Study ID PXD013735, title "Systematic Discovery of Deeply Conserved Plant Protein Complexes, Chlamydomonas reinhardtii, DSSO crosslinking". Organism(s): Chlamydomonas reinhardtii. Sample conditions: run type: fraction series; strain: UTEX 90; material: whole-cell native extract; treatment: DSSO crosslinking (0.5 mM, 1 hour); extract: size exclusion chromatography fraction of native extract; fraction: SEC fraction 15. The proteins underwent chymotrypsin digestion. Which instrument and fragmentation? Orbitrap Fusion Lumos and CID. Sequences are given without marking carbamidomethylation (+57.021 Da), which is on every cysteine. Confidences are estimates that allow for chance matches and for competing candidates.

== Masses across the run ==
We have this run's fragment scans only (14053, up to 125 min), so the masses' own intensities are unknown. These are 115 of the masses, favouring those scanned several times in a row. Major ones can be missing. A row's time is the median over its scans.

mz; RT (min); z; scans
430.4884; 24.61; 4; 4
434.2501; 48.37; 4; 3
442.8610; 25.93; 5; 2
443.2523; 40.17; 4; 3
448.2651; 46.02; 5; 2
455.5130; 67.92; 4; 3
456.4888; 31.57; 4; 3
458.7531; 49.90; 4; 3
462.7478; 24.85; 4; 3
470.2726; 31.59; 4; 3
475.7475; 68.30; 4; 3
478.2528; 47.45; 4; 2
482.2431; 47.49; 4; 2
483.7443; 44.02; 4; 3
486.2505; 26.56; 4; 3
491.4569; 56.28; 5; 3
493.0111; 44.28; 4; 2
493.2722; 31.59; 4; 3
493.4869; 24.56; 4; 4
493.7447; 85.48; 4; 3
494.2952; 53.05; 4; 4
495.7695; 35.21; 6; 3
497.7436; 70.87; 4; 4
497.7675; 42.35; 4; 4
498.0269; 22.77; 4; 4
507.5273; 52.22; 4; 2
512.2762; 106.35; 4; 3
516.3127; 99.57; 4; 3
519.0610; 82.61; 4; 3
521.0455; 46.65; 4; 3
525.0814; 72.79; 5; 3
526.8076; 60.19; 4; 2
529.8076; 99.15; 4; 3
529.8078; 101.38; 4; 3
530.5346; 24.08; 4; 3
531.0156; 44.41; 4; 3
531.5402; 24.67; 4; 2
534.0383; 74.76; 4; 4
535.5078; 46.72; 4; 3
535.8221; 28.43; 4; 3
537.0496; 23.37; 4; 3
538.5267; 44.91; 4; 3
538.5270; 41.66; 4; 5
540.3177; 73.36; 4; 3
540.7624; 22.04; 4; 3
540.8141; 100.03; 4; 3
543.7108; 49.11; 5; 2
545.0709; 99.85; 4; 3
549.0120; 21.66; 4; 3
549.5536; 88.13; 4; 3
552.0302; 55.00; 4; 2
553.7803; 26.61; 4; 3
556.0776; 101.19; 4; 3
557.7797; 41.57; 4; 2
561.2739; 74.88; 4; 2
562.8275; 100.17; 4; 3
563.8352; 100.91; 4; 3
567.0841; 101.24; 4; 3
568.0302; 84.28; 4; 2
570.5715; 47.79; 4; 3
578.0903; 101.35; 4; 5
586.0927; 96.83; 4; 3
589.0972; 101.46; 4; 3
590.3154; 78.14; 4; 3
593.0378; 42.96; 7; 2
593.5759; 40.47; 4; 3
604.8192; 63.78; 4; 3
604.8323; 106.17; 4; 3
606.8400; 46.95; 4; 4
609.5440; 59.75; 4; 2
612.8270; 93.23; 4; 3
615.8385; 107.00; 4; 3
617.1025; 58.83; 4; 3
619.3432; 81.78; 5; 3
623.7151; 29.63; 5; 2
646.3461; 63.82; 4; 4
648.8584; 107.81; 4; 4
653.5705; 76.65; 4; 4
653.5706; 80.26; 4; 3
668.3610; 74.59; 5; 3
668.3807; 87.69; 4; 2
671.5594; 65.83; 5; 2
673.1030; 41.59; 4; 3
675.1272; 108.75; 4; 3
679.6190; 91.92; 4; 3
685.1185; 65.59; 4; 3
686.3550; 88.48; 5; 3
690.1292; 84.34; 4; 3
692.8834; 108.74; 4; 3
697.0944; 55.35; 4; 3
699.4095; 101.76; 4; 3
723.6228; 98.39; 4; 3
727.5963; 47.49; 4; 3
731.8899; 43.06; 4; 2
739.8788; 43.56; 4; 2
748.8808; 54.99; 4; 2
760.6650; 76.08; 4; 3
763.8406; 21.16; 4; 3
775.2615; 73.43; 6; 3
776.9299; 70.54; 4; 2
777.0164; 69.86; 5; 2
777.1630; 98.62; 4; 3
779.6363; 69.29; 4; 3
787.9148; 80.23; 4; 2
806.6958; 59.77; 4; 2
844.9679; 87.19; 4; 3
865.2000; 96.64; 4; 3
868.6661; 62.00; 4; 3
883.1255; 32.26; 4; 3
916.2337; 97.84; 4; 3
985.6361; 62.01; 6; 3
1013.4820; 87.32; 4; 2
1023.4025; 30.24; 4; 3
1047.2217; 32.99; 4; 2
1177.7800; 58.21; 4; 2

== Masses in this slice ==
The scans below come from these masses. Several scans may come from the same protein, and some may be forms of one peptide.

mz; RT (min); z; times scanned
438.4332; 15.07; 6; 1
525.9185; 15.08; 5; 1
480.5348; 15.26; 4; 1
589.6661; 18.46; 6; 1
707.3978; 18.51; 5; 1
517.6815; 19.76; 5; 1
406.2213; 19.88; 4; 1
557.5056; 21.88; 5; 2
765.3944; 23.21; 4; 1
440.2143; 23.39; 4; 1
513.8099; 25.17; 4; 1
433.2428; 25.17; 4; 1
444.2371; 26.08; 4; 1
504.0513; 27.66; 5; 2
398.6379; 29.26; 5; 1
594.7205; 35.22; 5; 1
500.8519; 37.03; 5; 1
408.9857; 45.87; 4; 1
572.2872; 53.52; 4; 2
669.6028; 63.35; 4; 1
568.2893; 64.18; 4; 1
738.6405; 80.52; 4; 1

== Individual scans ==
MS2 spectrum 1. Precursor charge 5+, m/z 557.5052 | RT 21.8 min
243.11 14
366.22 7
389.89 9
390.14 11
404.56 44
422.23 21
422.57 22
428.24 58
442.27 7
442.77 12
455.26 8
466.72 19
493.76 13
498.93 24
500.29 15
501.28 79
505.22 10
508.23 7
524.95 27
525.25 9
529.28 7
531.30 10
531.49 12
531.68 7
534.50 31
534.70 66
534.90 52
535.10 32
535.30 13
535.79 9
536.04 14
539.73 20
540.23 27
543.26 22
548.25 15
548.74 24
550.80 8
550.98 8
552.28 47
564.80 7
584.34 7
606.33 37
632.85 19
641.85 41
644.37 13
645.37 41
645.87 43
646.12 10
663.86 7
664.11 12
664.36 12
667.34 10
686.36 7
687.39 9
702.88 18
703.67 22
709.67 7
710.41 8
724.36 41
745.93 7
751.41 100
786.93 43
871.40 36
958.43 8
Top hit: DNRTRKTNPKAPDFVRKDDRAVAL
Assignment confidence: probable, 90%
Peak identities: [(644.37, "y6"), (645.37, "y11^2"), (702.88, "y12^2"), (751.41, "y13^2"), (501.28, "y13^3"), (786.93, "y14^2"), (524.95, "y14^3"), (534.50, "y23^5"), (493.76, "b8^2"), (606.33, "b10^2"), (404.56, "b10^3"), (641.85, "b11^2"), (428.24, "b11^3"), (498.93, "b13^3"), (632.85, "b11-18^2"), (534.70, "y23^5+i"), (534.90, "y23^5+2i"), (535.10, "y23^5+3i"), (645.87, "y11^2+i")]

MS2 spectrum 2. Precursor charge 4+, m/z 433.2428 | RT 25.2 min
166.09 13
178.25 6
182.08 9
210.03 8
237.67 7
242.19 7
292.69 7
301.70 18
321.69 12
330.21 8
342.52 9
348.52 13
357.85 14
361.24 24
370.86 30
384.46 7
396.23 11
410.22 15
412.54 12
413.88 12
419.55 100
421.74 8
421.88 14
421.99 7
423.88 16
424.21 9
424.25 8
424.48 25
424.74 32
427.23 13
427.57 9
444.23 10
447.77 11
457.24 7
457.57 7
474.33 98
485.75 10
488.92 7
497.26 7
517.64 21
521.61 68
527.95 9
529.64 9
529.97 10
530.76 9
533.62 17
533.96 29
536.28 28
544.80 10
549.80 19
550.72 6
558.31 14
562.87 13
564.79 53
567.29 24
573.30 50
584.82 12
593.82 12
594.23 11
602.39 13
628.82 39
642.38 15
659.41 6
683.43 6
Top hit: LKPKMENETGQIKTL
Assignment confidence: secure, 99%
Peak identities: [(361.24, "y3"), (474.33, "y4"), (237.67, "y4^2"), (602.39, "y5"), (301.70, "y5^2"), (659.41, "y6"), (330.21, "y6^2"), (242.19, "b2"), (485.75, "b8^2"), (536.28, "b9^2"), (357.85, "b9^3"), (564.79, "b10^2"), (628.82, "b11^2"), (419.55, "b11^3"), (457.24, "b12^3"), (533.62, "b14^3"), (292.69, "y5-18^2"), (642.38, "y6-17"), (321.69, "y6-17^2"), (457.57, "b12^3+i"), (533.96, "b14^3+i")]

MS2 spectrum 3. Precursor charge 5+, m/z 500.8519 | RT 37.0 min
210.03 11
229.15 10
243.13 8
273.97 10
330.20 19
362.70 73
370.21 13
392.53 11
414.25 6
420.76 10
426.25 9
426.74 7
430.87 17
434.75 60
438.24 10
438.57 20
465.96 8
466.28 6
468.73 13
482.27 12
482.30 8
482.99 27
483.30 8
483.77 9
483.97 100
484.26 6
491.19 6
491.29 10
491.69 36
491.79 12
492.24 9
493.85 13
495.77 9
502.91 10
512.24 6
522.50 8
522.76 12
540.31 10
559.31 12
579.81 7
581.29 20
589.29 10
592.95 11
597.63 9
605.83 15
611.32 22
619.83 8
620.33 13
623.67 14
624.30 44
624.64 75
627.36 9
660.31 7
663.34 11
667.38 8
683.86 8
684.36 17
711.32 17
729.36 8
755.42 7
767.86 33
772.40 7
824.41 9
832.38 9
Top hit: RKEPNFKCDDMIIEAKKGSSF
Assignment confidence: probable, 90%
Peak identities: [(362.70, "y7^2"), (483.77, "y9^2"), (540.31, "y10^2"), (605.83, "y11^2"), (663.34, "y12^2"), (414.25, "b3"), (392.53, "b9^3"), (430.87, "b10^3"), (711.32, "b11^2"), (767.86, "b12^2"), (512.24, "b12^3"), (824.41, "b13^2"), (592.95, "b14^3")]

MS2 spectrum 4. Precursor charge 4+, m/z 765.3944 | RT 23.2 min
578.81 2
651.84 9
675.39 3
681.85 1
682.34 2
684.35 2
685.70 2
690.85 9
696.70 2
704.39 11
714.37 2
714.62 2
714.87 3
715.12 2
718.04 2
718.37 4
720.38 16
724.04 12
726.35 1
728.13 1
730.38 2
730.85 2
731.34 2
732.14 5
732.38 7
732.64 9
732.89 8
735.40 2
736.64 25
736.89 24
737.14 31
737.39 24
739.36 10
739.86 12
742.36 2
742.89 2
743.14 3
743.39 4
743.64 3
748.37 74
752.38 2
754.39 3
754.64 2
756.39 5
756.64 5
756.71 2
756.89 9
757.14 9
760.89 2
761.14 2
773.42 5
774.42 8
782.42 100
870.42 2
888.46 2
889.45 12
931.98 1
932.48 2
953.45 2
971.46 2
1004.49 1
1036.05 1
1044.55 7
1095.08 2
Top hit: DNRNNKQTPKSPDFRKKDDRTQALW
Assignment confidence: probable, 90%
Peak identities: [(774.42, "y6"), (889.45, "y7"), (1004.49, "y8"), (782.42, "y12^2"), (888.46, "y14^2"), (931.98, "y15^2"), (1044.55, "y17^2"), (696.70, "y17^3"), (1095.08, "y18^2"), (730.38, "y18^3"), (736.64, "y24^4"), (742.36, "b6"), (870.42, "b7"), (971.46, "b8"), (690.85, "b12^2"), (748.37, "b13^2"), (685.70, "b17^3"), (724.04, "b18^3"), (773.42, "y12-18^2"), (1036.05, "y17-17^2"), (953.45, "b8-18"), (681.85, "b12-18^2"), (682.34, "b12-17^2"), (739.36, "b13-18^2"), (739.86, "b13-17^2"), (760.89, "precursor-18^4"), (761.14, "precursor-17^4"), (736.89, "y24^4+i"), (737.14, "y24^4+2i"), (737.39, "y24^4+3i"), (932.48, "y15^2+i")]

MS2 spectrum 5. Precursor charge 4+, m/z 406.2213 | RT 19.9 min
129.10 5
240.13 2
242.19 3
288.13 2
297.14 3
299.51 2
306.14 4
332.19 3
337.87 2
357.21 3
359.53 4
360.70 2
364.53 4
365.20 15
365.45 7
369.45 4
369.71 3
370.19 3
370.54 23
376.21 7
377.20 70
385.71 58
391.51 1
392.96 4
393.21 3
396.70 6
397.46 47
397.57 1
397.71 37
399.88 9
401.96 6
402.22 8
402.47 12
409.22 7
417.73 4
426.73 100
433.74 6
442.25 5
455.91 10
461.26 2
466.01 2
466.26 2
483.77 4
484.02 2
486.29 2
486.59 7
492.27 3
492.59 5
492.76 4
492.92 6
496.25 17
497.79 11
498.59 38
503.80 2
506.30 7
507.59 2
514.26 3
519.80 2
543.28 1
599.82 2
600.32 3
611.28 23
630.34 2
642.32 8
Top hit: KQLREDLKDSSRF
Assignment confidence: secure, 99%
Peak identities: [(409.22, "y3"), (496.25, "y4"), (611.28, "y5"), (306.14, "y5^2"), (370.19, "y6^2"), (426.73, "y7^2"), (455.91, "y11^3"), (498.59, "y12^3"), (385.71, "b6^2"), (442.25, "b7^2"), (506.30, "b8^2"), (337.87, "b8^3"), (376.21, "b9^3"), (297.14, "y5-18^2"), (417.73, "y7-18^2"), (240.13, "b2-17"), (377.20, "b6-17^2"), (433.74, "b7-17^2"), (497.79, "b8-17^2"), (401.96, "precursor-17^4"), (242.19, "internal LK"), (357.21, "internal DLK"), (514.26, "internal LRED"), (402.22, "precursor-17^4+i"), (402.47, "precursor-17^4+2i")]

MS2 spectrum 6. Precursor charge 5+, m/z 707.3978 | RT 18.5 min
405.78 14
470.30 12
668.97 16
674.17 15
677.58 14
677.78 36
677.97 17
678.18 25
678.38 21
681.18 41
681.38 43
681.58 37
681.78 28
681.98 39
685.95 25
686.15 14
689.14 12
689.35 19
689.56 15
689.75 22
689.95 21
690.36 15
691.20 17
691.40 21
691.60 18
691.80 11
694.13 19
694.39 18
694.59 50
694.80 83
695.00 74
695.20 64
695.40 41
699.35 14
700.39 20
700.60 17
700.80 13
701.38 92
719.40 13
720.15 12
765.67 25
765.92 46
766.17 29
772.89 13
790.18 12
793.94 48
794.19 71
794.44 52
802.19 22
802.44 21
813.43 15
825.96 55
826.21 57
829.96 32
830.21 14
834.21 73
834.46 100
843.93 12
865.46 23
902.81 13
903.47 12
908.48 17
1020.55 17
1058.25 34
Top hit: AKKGKVVVEGVNQGQKHLKPKM[Oxidation]ENETGQIKTL
Assignment confidence: uncertain, 60%
Could also be: anything else [uncertain, 40%]
Peak identities: [(813.43, "y21^3"), (865.46, "y23^3"), (908.48, "y24^3"), (405.78, "b8^2"), (470.30, "b9^2"), (1020.55, "b28^3"), (1058.25, "b29^3")]

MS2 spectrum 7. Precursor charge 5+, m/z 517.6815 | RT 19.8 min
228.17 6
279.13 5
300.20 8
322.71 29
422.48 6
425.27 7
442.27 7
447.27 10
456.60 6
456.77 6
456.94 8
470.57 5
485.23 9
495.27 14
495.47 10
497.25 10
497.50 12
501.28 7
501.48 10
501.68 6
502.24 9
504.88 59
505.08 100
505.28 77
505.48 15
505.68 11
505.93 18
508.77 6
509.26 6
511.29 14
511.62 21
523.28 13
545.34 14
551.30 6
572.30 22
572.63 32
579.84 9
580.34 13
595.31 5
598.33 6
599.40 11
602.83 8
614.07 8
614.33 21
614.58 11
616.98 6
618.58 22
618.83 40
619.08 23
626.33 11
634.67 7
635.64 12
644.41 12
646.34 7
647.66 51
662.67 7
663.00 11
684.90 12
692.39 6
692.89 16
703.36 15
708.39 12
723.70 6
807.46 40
Top hit: SRKVKHIQGDRM[Oxidation]DFPEVERKL
Assignment confidence: probable, 90%
Peak identities: [(545.34, "y4"), (644.41, "y5"), (322.71, "y5^2"), (616.98, "y15^3"), (662.67, "y16^3"), (599.40, "b5"), (300.20, "b5^2"), (425.27, "b7^2"), (523.28, "b13^3"), (572.30, "b14^3"), (647.66, "b16^3"), (723.70, "b18^3"), (504.88, "precursor-64^5"), (505.08, "precursor-64^5+i"), (505.28, "precursor-64^5+2i"), (505.48, "precursor-64^5+3i"), (572.63, "b14^3+i"), (663.00, "y16^3+i")]

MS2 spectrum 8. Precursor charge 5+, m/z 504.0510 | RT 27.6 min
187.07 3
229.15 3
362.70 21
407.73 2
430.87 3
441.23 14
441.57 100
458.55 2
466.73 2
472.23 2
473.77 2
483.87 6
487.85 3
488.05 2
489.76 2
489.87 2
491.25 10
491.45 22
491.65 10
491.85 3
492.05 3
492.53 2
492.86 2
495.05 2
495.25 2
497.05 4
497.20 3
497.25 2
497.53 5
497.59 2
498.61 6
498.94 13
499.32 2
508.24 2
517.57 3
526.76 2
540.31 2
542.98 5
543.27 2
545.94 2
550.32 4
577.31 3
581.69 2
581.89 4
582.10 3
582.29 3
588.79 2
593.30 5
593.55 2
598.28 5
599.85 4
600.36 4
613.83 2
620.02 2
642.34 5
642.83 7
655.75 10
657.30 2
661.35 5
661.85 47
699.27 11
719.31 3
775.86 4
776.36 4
Compared with scan 3, this peptide measures about 16.00 Da heavier. Shared peaks include that scan's b10^3, y7^2 and y10^2. Shifted by that mass, divided by the ion's charge: that scan's b11^2 to 719.31, b12^2 to 775.86, b12^3 to 517.57, b14^3 to 598.28, y11^2 to 613.83.
Top hit: RKEPNFKCDDM[Oxidation]IIEAKKGSSF
Assignment confidence: uncertain, 60%
Could also be: anything else [uncertain, 40%]
Peak identities: [(362.70, "y7^2"), (540.31, "y10^2"), (613.83, "y11^2"), (430.87, "b10^3"), (719.31, "b11^2"), (775.86, "b12^2"), (517.57, "b12^3"), (598.28, "b14^3"), (508.24, "y5-17"), (491.25, "precursor-64^5"), (491.45, "precursor-64^5+i"), (491.65, "precursor-64^5+2i"), (491.85, "precursor-64^5+3i"), (776.36, "b12^2+i")]

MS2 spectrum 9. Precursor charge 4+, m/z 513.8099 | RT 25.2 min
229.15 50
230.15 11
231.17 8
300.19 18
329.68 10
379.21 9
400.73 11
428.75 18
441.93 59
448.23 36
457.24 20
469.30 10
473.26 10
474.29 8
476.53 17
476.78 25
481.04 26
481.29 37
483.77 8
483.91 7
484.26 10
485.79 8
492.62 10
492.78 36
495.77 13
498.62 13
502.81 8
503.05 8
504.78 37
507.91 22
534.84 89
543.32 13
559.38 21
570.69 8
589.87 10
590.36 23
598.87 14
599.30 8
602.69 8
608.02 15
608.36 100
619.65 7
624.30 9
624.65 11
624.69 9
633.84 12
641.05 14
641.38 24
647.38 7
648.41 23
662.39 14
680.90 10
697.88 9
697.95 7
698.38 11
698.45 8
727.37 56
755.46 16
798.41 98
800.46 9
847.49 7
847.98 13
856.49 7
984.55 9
Top hit: TKNAKDVVQPGQKVTVKVL
Assignment confidence: secure, 99%
Peak identities: [(231.17, "y2"), (559.38, "y5"), (534.84, "y10^2"), (598.87, "y11^2"), (648.41, "y12^2"), (755.46, "y14^2"), (608.36, "y17^3"), (230.15, "b2"), (543.32, "b5"), (329.68, "b6^2"), (379.21, "b7^2"), (856.49, "b8"), (428.75, "b8^2"), (984.55, "b9"), (492.78, "b9^2"), (633.84, "b12^2"), (697.88, "b13^2"), (498.62, "b14^3"), (847.49, "b16^2"), (608.02, "b17^3"), (641.05, "b18^3"), (589.87, "y11-18^2"), (590.36, "y11-17^2"), (483.77, "b9-18^2"), (484.26, "b9-17^2"), (300.19, "internal VTV"), (641.38, "b18^3+i"), (698.38, "b13^2+i"), (847.98, "b16^2+i")]

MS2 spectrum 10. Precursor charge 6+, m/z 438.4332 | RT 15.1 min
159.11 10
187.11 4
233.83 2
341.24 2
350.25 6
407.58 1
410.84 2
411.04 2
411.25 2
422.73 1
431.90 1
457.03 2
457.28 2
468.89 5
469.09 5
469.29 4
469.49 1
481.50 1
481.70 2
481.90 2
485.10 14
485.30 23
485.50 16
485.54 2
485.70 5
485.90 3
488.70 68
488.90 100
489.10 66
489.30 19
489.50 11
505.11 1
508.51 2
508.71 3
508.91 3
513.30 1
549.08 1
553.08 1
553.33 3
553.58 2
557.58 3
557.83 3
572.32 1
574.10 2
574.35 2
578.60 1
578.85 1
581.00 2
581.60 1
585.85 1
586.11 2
Top hit: SVVIQKEKNQIKVTTTEPKKAKK
Assignment confidence: uncertain, 60%
Could also be: anything else [uncertain, 40%]
Peak identities: [(350.25, "y6^2"), (233.83, "y6^3"), (187.11, "b2"), (557.83, "y10-17^2"), (159.11, "a2")]

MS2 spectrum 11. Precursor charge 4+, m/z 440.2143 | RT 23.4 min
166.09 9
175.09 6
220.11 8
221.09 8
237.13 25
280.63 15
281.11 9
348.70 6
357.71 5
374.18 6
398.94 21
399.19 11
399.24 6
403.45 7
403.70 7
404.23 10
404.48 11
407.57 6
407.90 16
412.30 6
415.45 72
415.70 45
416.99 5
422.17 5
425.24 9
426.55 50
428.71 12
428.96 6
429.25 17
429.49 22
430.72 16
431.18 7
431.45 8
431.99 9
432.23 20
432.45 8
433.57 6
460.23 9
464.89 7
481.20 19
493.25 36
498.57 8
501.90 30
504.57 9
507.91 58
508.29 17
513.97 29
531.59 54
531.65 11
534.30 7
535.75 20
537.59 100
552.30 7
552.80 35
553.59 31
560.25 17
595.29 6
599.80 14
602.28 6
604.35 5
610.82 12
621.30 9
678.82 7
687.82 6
Top hit: VHEDYARAGAKAAHDF
Assignment confidence: secure, 99%
Peak identities: [(166.09, "y1"), (281.11, "y2"), (560.25, "y5"), (280.63, "y5^2"), (426.55, "y12^3"), (464.89, "y13^3"), (507.91, "y14^3"), (553.59, "y15^3"), (415.45, "y15^4"), (237.13, "b2"), (481.20, "b4"), (535.75, "b10^2"), (599.80, "b11^2"), (493.25, "b14^3"), (531.59, "b15^3"), (415.70, "y15^4+i")]

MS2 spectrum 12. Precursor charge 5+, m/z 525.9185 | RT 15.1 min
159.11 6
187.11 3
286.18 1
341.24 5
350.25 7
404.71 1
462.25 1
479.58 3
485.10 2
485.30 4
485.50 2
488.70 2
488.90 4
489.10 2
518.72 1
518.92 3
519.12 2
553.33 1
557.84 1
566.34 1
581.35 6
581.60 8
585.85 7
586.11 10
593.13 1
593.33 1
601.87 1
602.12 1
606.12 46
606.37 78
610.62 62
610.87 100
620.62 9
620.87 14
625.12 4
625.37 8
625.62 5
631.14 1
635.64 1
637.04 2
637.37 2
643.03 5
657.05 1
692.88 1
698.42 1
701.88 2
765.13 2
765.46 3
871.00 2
Top hit: SVVIQKEKNQIKVTTTEPKKAKK
Assignment confidence: uncertain, 60%
Could also be: anything else [uncertain, 40%]
Peak identities: [(350.25, "y6^2"), (566.34, "y10^2"), (488.70, "y21^5"), (187.11, "b2"), (286.18, "b3"), (698.42, "b12^2"), (643.03, "b17^3"), (159.11, "a2"), (488.90, "y21^5+i"), (489.10, "y21^5+2i")]

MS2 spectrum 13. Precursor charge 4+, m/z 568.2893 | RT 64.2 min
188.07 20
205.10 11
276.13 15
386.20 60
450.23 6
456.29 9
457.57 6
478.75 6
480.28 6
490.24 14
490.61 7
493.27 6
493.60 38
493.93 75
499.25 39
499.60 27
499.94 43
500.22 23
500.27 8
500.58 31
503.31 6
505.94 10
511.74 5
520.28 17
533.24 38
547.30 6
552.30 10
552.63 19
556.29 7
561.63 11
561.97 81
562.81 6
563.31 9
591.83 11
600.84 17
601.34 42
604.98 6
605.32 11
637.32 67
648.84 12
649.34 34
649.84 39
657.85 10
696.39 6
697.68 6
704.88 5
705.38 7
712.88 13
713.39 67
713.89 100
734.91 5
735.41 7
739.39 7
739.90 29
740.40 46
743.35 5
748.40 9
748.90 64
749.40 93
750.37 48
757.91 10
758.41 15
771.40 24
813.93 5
Top hit: DGIAKACAKAMGVPEPELIHY
Assignment confidence: uncertain, 60%
Could also be: anything else [uncertain, 40%]
Peak identities: [(771.40, "y6"), (386.20, "y6^2"), (499.25, "y8^2"), (637.32, "b13^2"), (457.57, "b14^3"), (750.37, "b15^2"), (500.58, "b15^3"), (490.24, "y8-18^2")]

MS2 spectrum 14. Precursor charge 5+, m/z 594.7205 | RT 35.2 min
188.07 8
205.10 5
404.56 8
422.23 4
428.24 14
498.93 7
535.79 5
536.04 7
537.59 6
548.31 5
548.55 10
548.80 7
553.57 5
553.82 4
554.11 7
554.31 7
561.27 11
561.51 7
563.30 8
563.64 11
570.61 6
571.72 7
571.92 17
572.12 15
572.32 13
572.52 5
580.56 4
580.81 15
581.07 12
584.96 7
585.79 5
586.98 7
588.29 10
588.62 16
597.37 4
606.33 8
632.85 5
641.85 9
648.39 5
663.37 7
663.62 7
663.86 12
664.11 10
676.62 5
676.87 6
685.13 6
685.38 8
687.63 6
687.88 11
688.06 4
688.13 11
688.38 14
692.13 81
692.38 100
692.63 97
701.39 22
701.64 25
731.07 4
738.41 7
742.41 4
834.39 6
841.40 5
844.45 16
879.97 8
Against scan 1, this peptide measures about 186.08 Da heavier. Shared peaks include scan 1's b10^2, b10^3, b11^2, b11^3 and b13^3. Moved by the same mass, divided by the ion's charge: scan 1's y11^2 to 738.41 (y12^2 here), y13^2 to 844.45 (y14^2 here), y13^3 to 563.30 (y14^3 here), y14^2 to 879.97 (y15^2 here), y14^3 to 586.98 (y15^3 here).
Top hit: DNRTRKTNPKAPDFVRKDDRAVALW
Assignment confidence: uncertain, 60%
Could also be: anything else [uncertain, 40%]
Peak identities: [(205.10, "y1"), (738.41, "y12^2"), (844.45, "y14^2"), (563.30, "y14^3"), (879.97, "y15^2"), (586.98, "y15^3"), (571.72, "y24^5"), (606.33, "b10^2"), (404.56, "b10^3"), (641.85, "b11^2"), (428.24, "b11^3"), (498.93, "b13^3"), (632.85, "b11-18^2"), (563.64, "y14^3+i"), (571.92, "y24^5+i"), (572.12, "y24^5+2i"), (572.32, "y24^5+3i")]

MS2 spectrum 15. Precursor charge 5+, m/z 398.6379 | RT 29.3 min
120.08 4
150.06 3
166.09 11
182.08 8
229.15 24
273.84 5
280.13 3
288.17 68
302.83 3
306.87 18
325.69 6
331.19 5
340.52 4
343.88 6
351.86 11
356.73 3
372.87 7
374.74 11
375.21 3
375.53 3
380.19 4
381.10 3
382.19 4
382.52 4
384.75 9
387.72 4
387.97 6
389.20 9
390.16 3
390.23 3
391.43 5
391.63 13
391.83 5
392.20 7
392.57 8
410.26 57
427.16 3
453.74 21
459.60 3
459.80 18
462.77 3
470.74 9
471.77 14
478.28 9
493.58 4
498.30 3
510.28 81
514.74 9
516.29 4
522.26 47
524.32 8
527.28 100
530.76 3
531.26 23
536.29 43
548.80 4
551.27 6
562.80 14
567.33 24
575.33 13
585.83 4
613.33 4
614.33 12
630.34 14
Top hit: TRNKLVTEEVAAKVRKF
Assignment confidence: probable, 90%
Peak identities: [(166.09, "y1"), (374.74, "y6^2"), (410.26, "y7^2"), (273.84, "y7^3"), (459.80, "y8^2"), (306.87, "y8^3"), (524.32, "y9^2"), (459.60, "y12^3"), (356.73, "b6^2"), (471.77, "b8^2"), (536.29, "b9^2"), (585.83, "b10^2"), (462.77, "b8-18^2"), (120.08, "F immonium")]

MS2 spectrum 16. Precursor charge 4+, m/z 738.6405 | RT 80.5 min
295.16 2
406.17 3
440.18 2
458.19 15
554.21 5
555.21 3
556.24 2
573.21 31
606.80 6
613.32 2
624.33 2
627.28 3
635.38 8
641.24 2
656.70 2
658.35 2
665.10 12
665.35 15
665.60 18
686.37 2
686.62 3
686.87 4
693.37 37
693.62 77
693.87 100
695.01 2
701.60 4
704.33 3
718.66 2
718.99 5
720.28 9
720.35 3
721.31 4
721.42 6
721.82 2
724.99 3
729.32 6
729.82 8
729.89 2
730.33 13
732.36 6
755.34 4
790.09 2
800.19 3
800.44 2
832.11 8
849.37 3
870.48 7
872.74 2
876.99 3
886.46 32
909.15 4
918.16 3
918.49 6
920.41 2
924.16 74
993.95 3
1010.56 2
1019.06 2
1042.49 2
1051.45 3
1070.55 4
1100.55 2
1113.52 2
Top hit: DINGREAVEVEPVLKGTKSTLEQYIY
Assignment confidence: uncertain, 60%
Could also be: anything else [uncertain, 40%]
Peak identities: [(295.16, "y2"), (870.48, "y15^2"), (656.70, "y17^3"), (606.80, "b11^2"), (832.11, "b23^3"), (886.46, "b24^3"), (924.16, "b25^3")]

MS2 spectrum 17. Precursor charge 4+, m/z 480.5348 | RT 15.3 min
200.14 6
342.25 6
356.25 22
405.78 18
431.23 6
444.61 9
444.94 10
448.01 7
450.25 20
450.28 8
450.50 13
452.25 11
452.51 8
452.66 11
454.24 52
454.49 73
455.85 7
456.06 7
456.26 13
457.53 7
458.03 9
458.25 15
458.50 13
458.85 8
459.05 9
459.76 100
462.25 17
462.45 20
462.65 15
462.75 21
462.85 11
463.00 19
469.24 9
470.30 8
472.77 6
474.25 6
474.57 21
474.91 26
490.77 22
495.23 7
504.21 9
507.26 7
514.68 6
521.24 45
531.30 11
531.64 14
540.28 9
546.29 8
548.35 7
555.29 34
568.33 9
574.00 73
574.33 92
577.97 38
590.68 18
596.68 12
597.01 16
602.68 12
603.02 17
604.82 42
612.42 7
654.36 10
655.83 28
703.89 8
Top hit: AKKGKVVVEGVNQGQKHL
Assignment confidence: secure, 99%
Peak identities: [(462.25, "y8^2"), (490.77, "y9^2"), (555.29, "y10^2"), (604.82, "y11^2"), (654.36, "y12^2"), (703.89, "y13^2"), (531.30, "y15^3"), (574.00, "y16^3"), (200.14, "b2"), (612.42, "b6"), (356.25, "b7^2"), (405.78, "b8^2"), (470.30, "b9^2"), (548.35, "b11^2"), (596.68, "b17^3"), (546.29, "y10-18^2"), (531.64, "y15^3+i"), (574.33, "y16^3+i"), (597.01, "b17^3+i")]

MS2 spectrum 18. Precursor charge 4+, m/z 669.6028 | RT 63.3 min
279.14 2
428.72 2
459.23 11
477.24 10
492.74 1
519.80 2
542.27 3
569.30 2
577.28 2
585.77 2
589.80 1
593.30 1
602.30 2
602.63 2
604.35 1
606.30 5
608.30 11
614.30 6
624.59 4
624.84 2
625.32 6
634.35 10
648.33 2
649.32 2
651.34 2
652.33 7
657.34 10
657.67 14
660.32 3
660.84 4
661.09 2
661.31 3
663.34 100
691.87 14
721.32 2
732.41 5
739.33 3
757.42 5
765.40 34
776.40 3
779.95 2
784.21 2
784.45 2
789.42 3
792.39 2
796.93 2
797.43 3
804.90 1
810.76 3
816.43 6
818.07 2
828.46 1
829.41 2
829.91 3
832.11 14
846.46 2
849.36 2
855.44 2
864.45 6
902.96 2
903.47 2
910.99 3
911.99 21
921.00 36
Top hit: DINGREAVEVEPVLKGTKSTLEQY
Assignment confidence: probable, 90%
Peak identities: [(634.35, "y11^2"), (732.41, "y13^2"), (796.93, "y14^2"), (846.46, "y15^2"), (910.99, "y16^2"), (816.43, "y22^3"), (855.44, "b8"), (492.74, "b9^2"), (542.27, "b10^2"), (789.42, "b22^3"), (832.11, "b23^3"), (739.33, "b7-17"), (797.43, "y14^2+i")]

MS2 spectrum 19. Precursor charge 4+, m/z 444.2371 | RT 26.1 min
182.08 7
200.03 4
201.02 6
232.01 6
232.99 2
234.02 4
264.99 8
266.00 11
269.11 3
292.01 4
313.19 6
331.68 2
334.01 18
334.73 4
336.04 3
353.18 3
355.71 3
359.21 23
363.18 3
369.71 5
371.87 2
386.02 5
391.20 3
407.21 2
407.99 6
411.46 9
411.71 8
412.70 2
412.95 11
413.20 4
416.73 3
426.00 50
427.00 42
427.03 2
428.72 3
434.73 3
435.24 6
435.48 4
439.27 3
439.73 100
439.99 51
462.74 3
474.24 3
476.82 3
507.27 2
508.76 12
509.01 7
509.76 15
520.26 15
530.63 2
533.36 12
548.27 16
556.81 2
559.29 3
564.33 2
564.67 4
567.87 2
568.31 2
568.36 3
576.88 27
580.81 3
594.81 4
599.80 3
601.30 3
Top hit: EAKKEAVADDICRRL
Assignment confidence: secure, 99%
Peak identities: [(359.21, "y5^2"), (416.73, "y6^2"), (474.24, "y7^2"), (509.76, "y8^2"), (559.29, "y9^2"), (594.81, "y10^2"), (353.18, "b10^3"), (568.31, "b5-18"), (369.71, "b7-18^2"), (462.74, "b9-18^2"), (520.26, "b10-18^2"), (439.73, "precursor-18^4"), (439.99, "precursor-17^4")]

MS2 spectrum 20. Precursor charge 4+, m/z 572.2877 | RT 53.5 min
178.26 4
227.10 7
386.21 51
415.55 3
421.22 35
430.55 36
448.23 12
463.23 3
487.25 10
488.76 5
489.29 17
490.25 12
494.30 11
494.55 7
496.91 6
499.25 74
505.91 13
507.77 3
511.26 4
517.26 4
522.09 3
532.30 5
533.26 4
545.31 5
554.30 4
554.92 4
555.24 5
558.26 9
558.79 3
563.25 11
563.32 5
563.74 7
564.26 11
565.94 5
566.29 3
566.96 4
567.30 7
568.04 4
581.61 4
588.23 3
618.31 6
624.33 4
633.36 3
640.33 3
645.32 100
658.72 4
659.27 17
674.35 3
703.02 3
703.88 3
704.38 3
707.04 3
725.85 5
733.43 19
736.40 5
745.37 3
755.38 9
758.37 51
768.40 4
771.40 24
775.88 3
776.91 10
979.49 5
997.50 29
Top hit: DGIAKACAKAM[Oxidation]GVPEPELIHY
Assignment confidence: uncertain, 60%
Could also be: anything else [uncertain, 40%]
Peak identities: [(545.31, "y4"), (674.35, "y5"), (771.40, "y6"), (386.21, "y6^2"), (997.50, "y8"), (499.25, "y8^2"), (645.32, "b13^2"), (430.55, "b13^3"), (758.37, "b15^2"), (505.91, "b15^3"), (979.49, "y8-18"), (490.25, "y8-18^2"), (227.10, "internal PE"), (566.29, "internal PEPEL")]

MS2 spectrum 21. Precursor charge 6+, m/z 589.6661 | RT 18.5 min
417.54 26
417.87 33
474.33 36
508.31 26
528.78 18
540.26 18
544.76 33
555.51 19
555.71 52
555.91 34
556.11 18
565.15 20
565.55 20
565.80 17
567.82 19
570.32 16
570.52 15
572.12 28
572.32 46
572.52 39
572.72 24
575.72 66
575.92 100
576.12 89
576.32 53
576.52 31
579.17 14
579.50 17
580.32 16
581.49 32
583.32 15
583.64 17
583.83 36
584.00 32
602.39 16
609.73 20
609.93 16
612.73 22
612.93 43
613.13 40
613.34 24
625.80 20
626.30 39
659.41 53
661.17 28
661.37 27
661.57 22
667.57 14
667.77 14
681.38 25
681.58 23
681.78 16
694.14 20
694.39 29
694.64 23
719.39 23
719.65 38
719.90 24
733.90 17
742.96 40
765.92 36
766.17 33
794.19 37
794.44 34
Against scan 2, the neutral mass is about 1803.01 Da heavier. The peaks in common include scan 2's y4, y5 and y6.
Top hit: AKKGKVVVEGVNQGQKHLKPKM[Oxidation]ENETGQIKTL
Assignment confidence: uncertain, 60%
Could also be: anything else [uncertain, 40%]
Peak identities: [(474.33, "y4"), (602.39, "y5"), (659.41, "y6")]

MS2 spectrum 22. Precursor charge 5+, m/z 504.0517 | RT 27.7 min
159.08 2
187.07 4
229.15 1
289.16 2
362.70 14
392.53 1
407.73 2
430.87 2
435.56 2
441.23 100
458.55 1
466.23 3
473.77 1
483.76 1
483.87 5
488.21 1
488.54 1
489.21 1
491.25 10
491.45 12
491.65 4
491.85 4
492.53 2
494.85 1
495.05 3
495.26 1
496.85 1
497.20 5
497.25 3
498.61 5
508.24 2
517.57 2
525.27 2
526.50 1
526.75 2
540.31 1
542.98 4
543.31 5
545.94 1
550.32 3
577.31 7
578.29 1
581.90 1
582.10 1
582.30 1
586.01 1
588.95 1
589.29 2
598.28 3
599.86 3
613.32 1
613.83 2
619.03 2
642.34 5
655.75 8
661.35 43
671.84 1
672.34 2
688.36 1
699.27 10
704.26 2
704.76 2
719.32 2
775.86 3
Relative to scan 3, the neutral mass is about 16.00 Da heavier. Shared peaks include scan 3's b9^3, b10^3, y7^2, y9^2 and y10^2. Shifted by that mass, divided by the ion's charge: scan 3's b11^2 to 719.32, b12^2 to 775.86, b12^3 to 517.57, b14^3 to 598.28, y11^2 to 613.83.
Top hit: RKEPNFKCDDM[Oxidation]IIEAKKGSSF
Assignment confidence: probable, 90%
Peak identities: [(525.27, "y5"), (362.70, "y7^2"), (483.76, "y9^2"), (540.31, "y10^2"), (613.83, "y11^2"), (392.53, "b9^3"), (430.87, "b10^3"), (719.32, "b11^2"), (775.86, "b12^2"), (517.57, "b12^3"), (598.28, "b14^3"), (508.24, "y5-17"), (491.25, "precursor-64^5"), (491.45, "precursor-64^5+i"), (491.65, "precursor-64^5+2i"), (491.85, "precursor-64^5+3i")]

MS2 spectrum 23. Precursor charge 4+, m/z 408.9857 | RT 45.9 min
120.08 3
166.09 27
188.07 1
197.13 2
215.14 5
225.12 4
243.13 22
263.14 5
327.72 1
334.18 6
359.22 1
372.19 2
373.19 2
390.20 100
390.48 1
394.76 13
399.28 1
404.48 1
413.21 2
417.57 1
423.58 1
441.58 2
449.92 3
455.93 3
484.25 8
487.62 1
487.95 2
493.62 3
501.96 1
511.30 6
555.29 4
Top hit: GPLPHTLEPQLRKF
Assignment confidence: uncertain, 40%
Could also be: anything else [uncertain, 60%]
Peak identities: [(166.09, "y1"), (423.58, "y10^3"), (455.93, "y11^3"), (493.62, "y12^3"), (404.48, "precursor-18^4"), (120.08, "F immonium")]

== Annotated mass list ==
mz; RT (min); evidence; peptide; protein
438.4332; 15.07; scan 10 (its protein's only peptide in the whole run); SVVIQKEKNQIKVTTTEPKKAKK (uncertain); Large ribosomal subunit protein bL9c (A0A2K3D5T7), if the peptide is right (rests on one peptide)
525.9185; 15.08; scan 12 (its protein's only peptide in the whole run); SVVIQKEKNQIKVTTTEPKKAKK (uncertain); Large ribosomal subunit protein bL9c (A0A2K3D5T7), if the peptide is right (rests on one peptide)
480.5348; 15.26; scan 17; AKKGKVVVEGVNQGQKHL; KOW domain-containing protein (A8J9D9)
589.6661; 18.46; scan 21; AKKGKVVVEGVNQGQKHLKPKM[Oxidation]ENETGQIKTL (uncertain); KOW domain-containing protein (A8J9D9), if the peptide is right
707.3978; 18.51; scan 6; AKKGKVVVEGVNQGQKHLKPKM[Oxidation]ENETGQIKTL (uncertain); KOW domain-containing protein (A8J9D9), if the peptide is right
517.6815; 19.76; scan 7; SRKVKHIQGDRM[Oxidation]DFPEVERKL; Rap38
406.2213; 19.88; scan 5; KQLREDLKDSSRF; Ribosome assembly factor mrt4 (A0A2K3DMS1)
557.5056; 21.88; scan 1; DNRTRKTNPKAPDFVRKDDRAVAL; RB38
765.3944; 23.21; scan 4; DNRNNKQTPKSPDFRKKDDRTQALW; RB38
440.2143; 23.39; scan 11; VHEDYARAGAKAAHDF; Ribosome assembly factor mrt4 (A0A2K3DMS1)
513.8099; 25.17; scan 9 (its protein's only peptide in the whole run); TKNAKDVVQPGQKVTVKVL; PETs (rests on one peptide)
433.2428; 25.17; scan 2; LKPKMENETGQIKTL; KOW domain-containing protein (A8J9D9)
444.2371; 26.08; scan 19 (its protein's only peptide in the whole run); EAKKEAVADDICRRL; prolycopene isomerase (A0A2K3CSZ6) (rests on one peptide)
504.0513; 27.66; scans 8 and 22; RKEPNFKCDDM[Oxidation]IIEAKKGSSF; Rap38
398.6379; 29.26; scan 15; TRNKLVTEEVAAKVRKF; Uridine 5'-monophosphate synthase (A0A2K3E7W9)
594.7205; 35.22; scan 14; DNRTRKTNPKAPDFVRKDDRAVALW (uncertain); RB38, if the peptide is right
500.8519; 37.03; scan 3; RKEPNFKCDDMIIEAKKGSSF; Rap38
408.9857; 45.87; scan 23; GPLPHTLEPQLRKF (only a guess); Ribosome assembly factor mrt4 (A0A2K3DMS1), if the peptide is right
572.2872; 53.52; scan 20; DGIAKACAKAM[Oxidation]GVPEPELIHY (uncertain); Rap38, if the peptide is right
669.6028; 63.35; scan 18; DINGREAVEVEPVLKGTKSTLEQY; Rap38
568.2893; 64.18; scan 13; DGIAKACAKAMGVPEPELIHY (uncertain); Rap38, if the peptide is right
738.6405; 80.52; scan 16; DINGREAVEVEPVLKGTKSTLEQYIY (uncertain); Rap38, if the peptide is right

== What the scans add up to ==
- Scans 1 and 4: 2 peptides of 38 kDa RNA-binding protein (RB38, Q6EMK7). These scans cover residues 59-82 and 333-357 of its 382 residues. Scan 14 may belong here too.
- Scans 2 and 17: 2 peptides of KOW domain-containing protein (CHLRE_16g652550v5, A8J9D9). These scans cover residues 95-126 of its 170 residues. Scans 6 and 21 may belong here too.
- Scans 3, 7, 18 and 22: 3 peptides of 38 kDa ribosome-associated protein (Rap38, Q6Y682). These scans cover residues 111-131, 141-164 and 365-385 of its 401 residues. Scans 8, 13, 16 and 20 may belong here too.
- Scans 5 and 11: 2 peptides of Ribosome assembly factor mrt4 (CHLRE_06g261700v5, A0A2K3DMS1). These scans cover residues 54-66 and 121-136 of its 269 residues. Scan 23 may belong here too.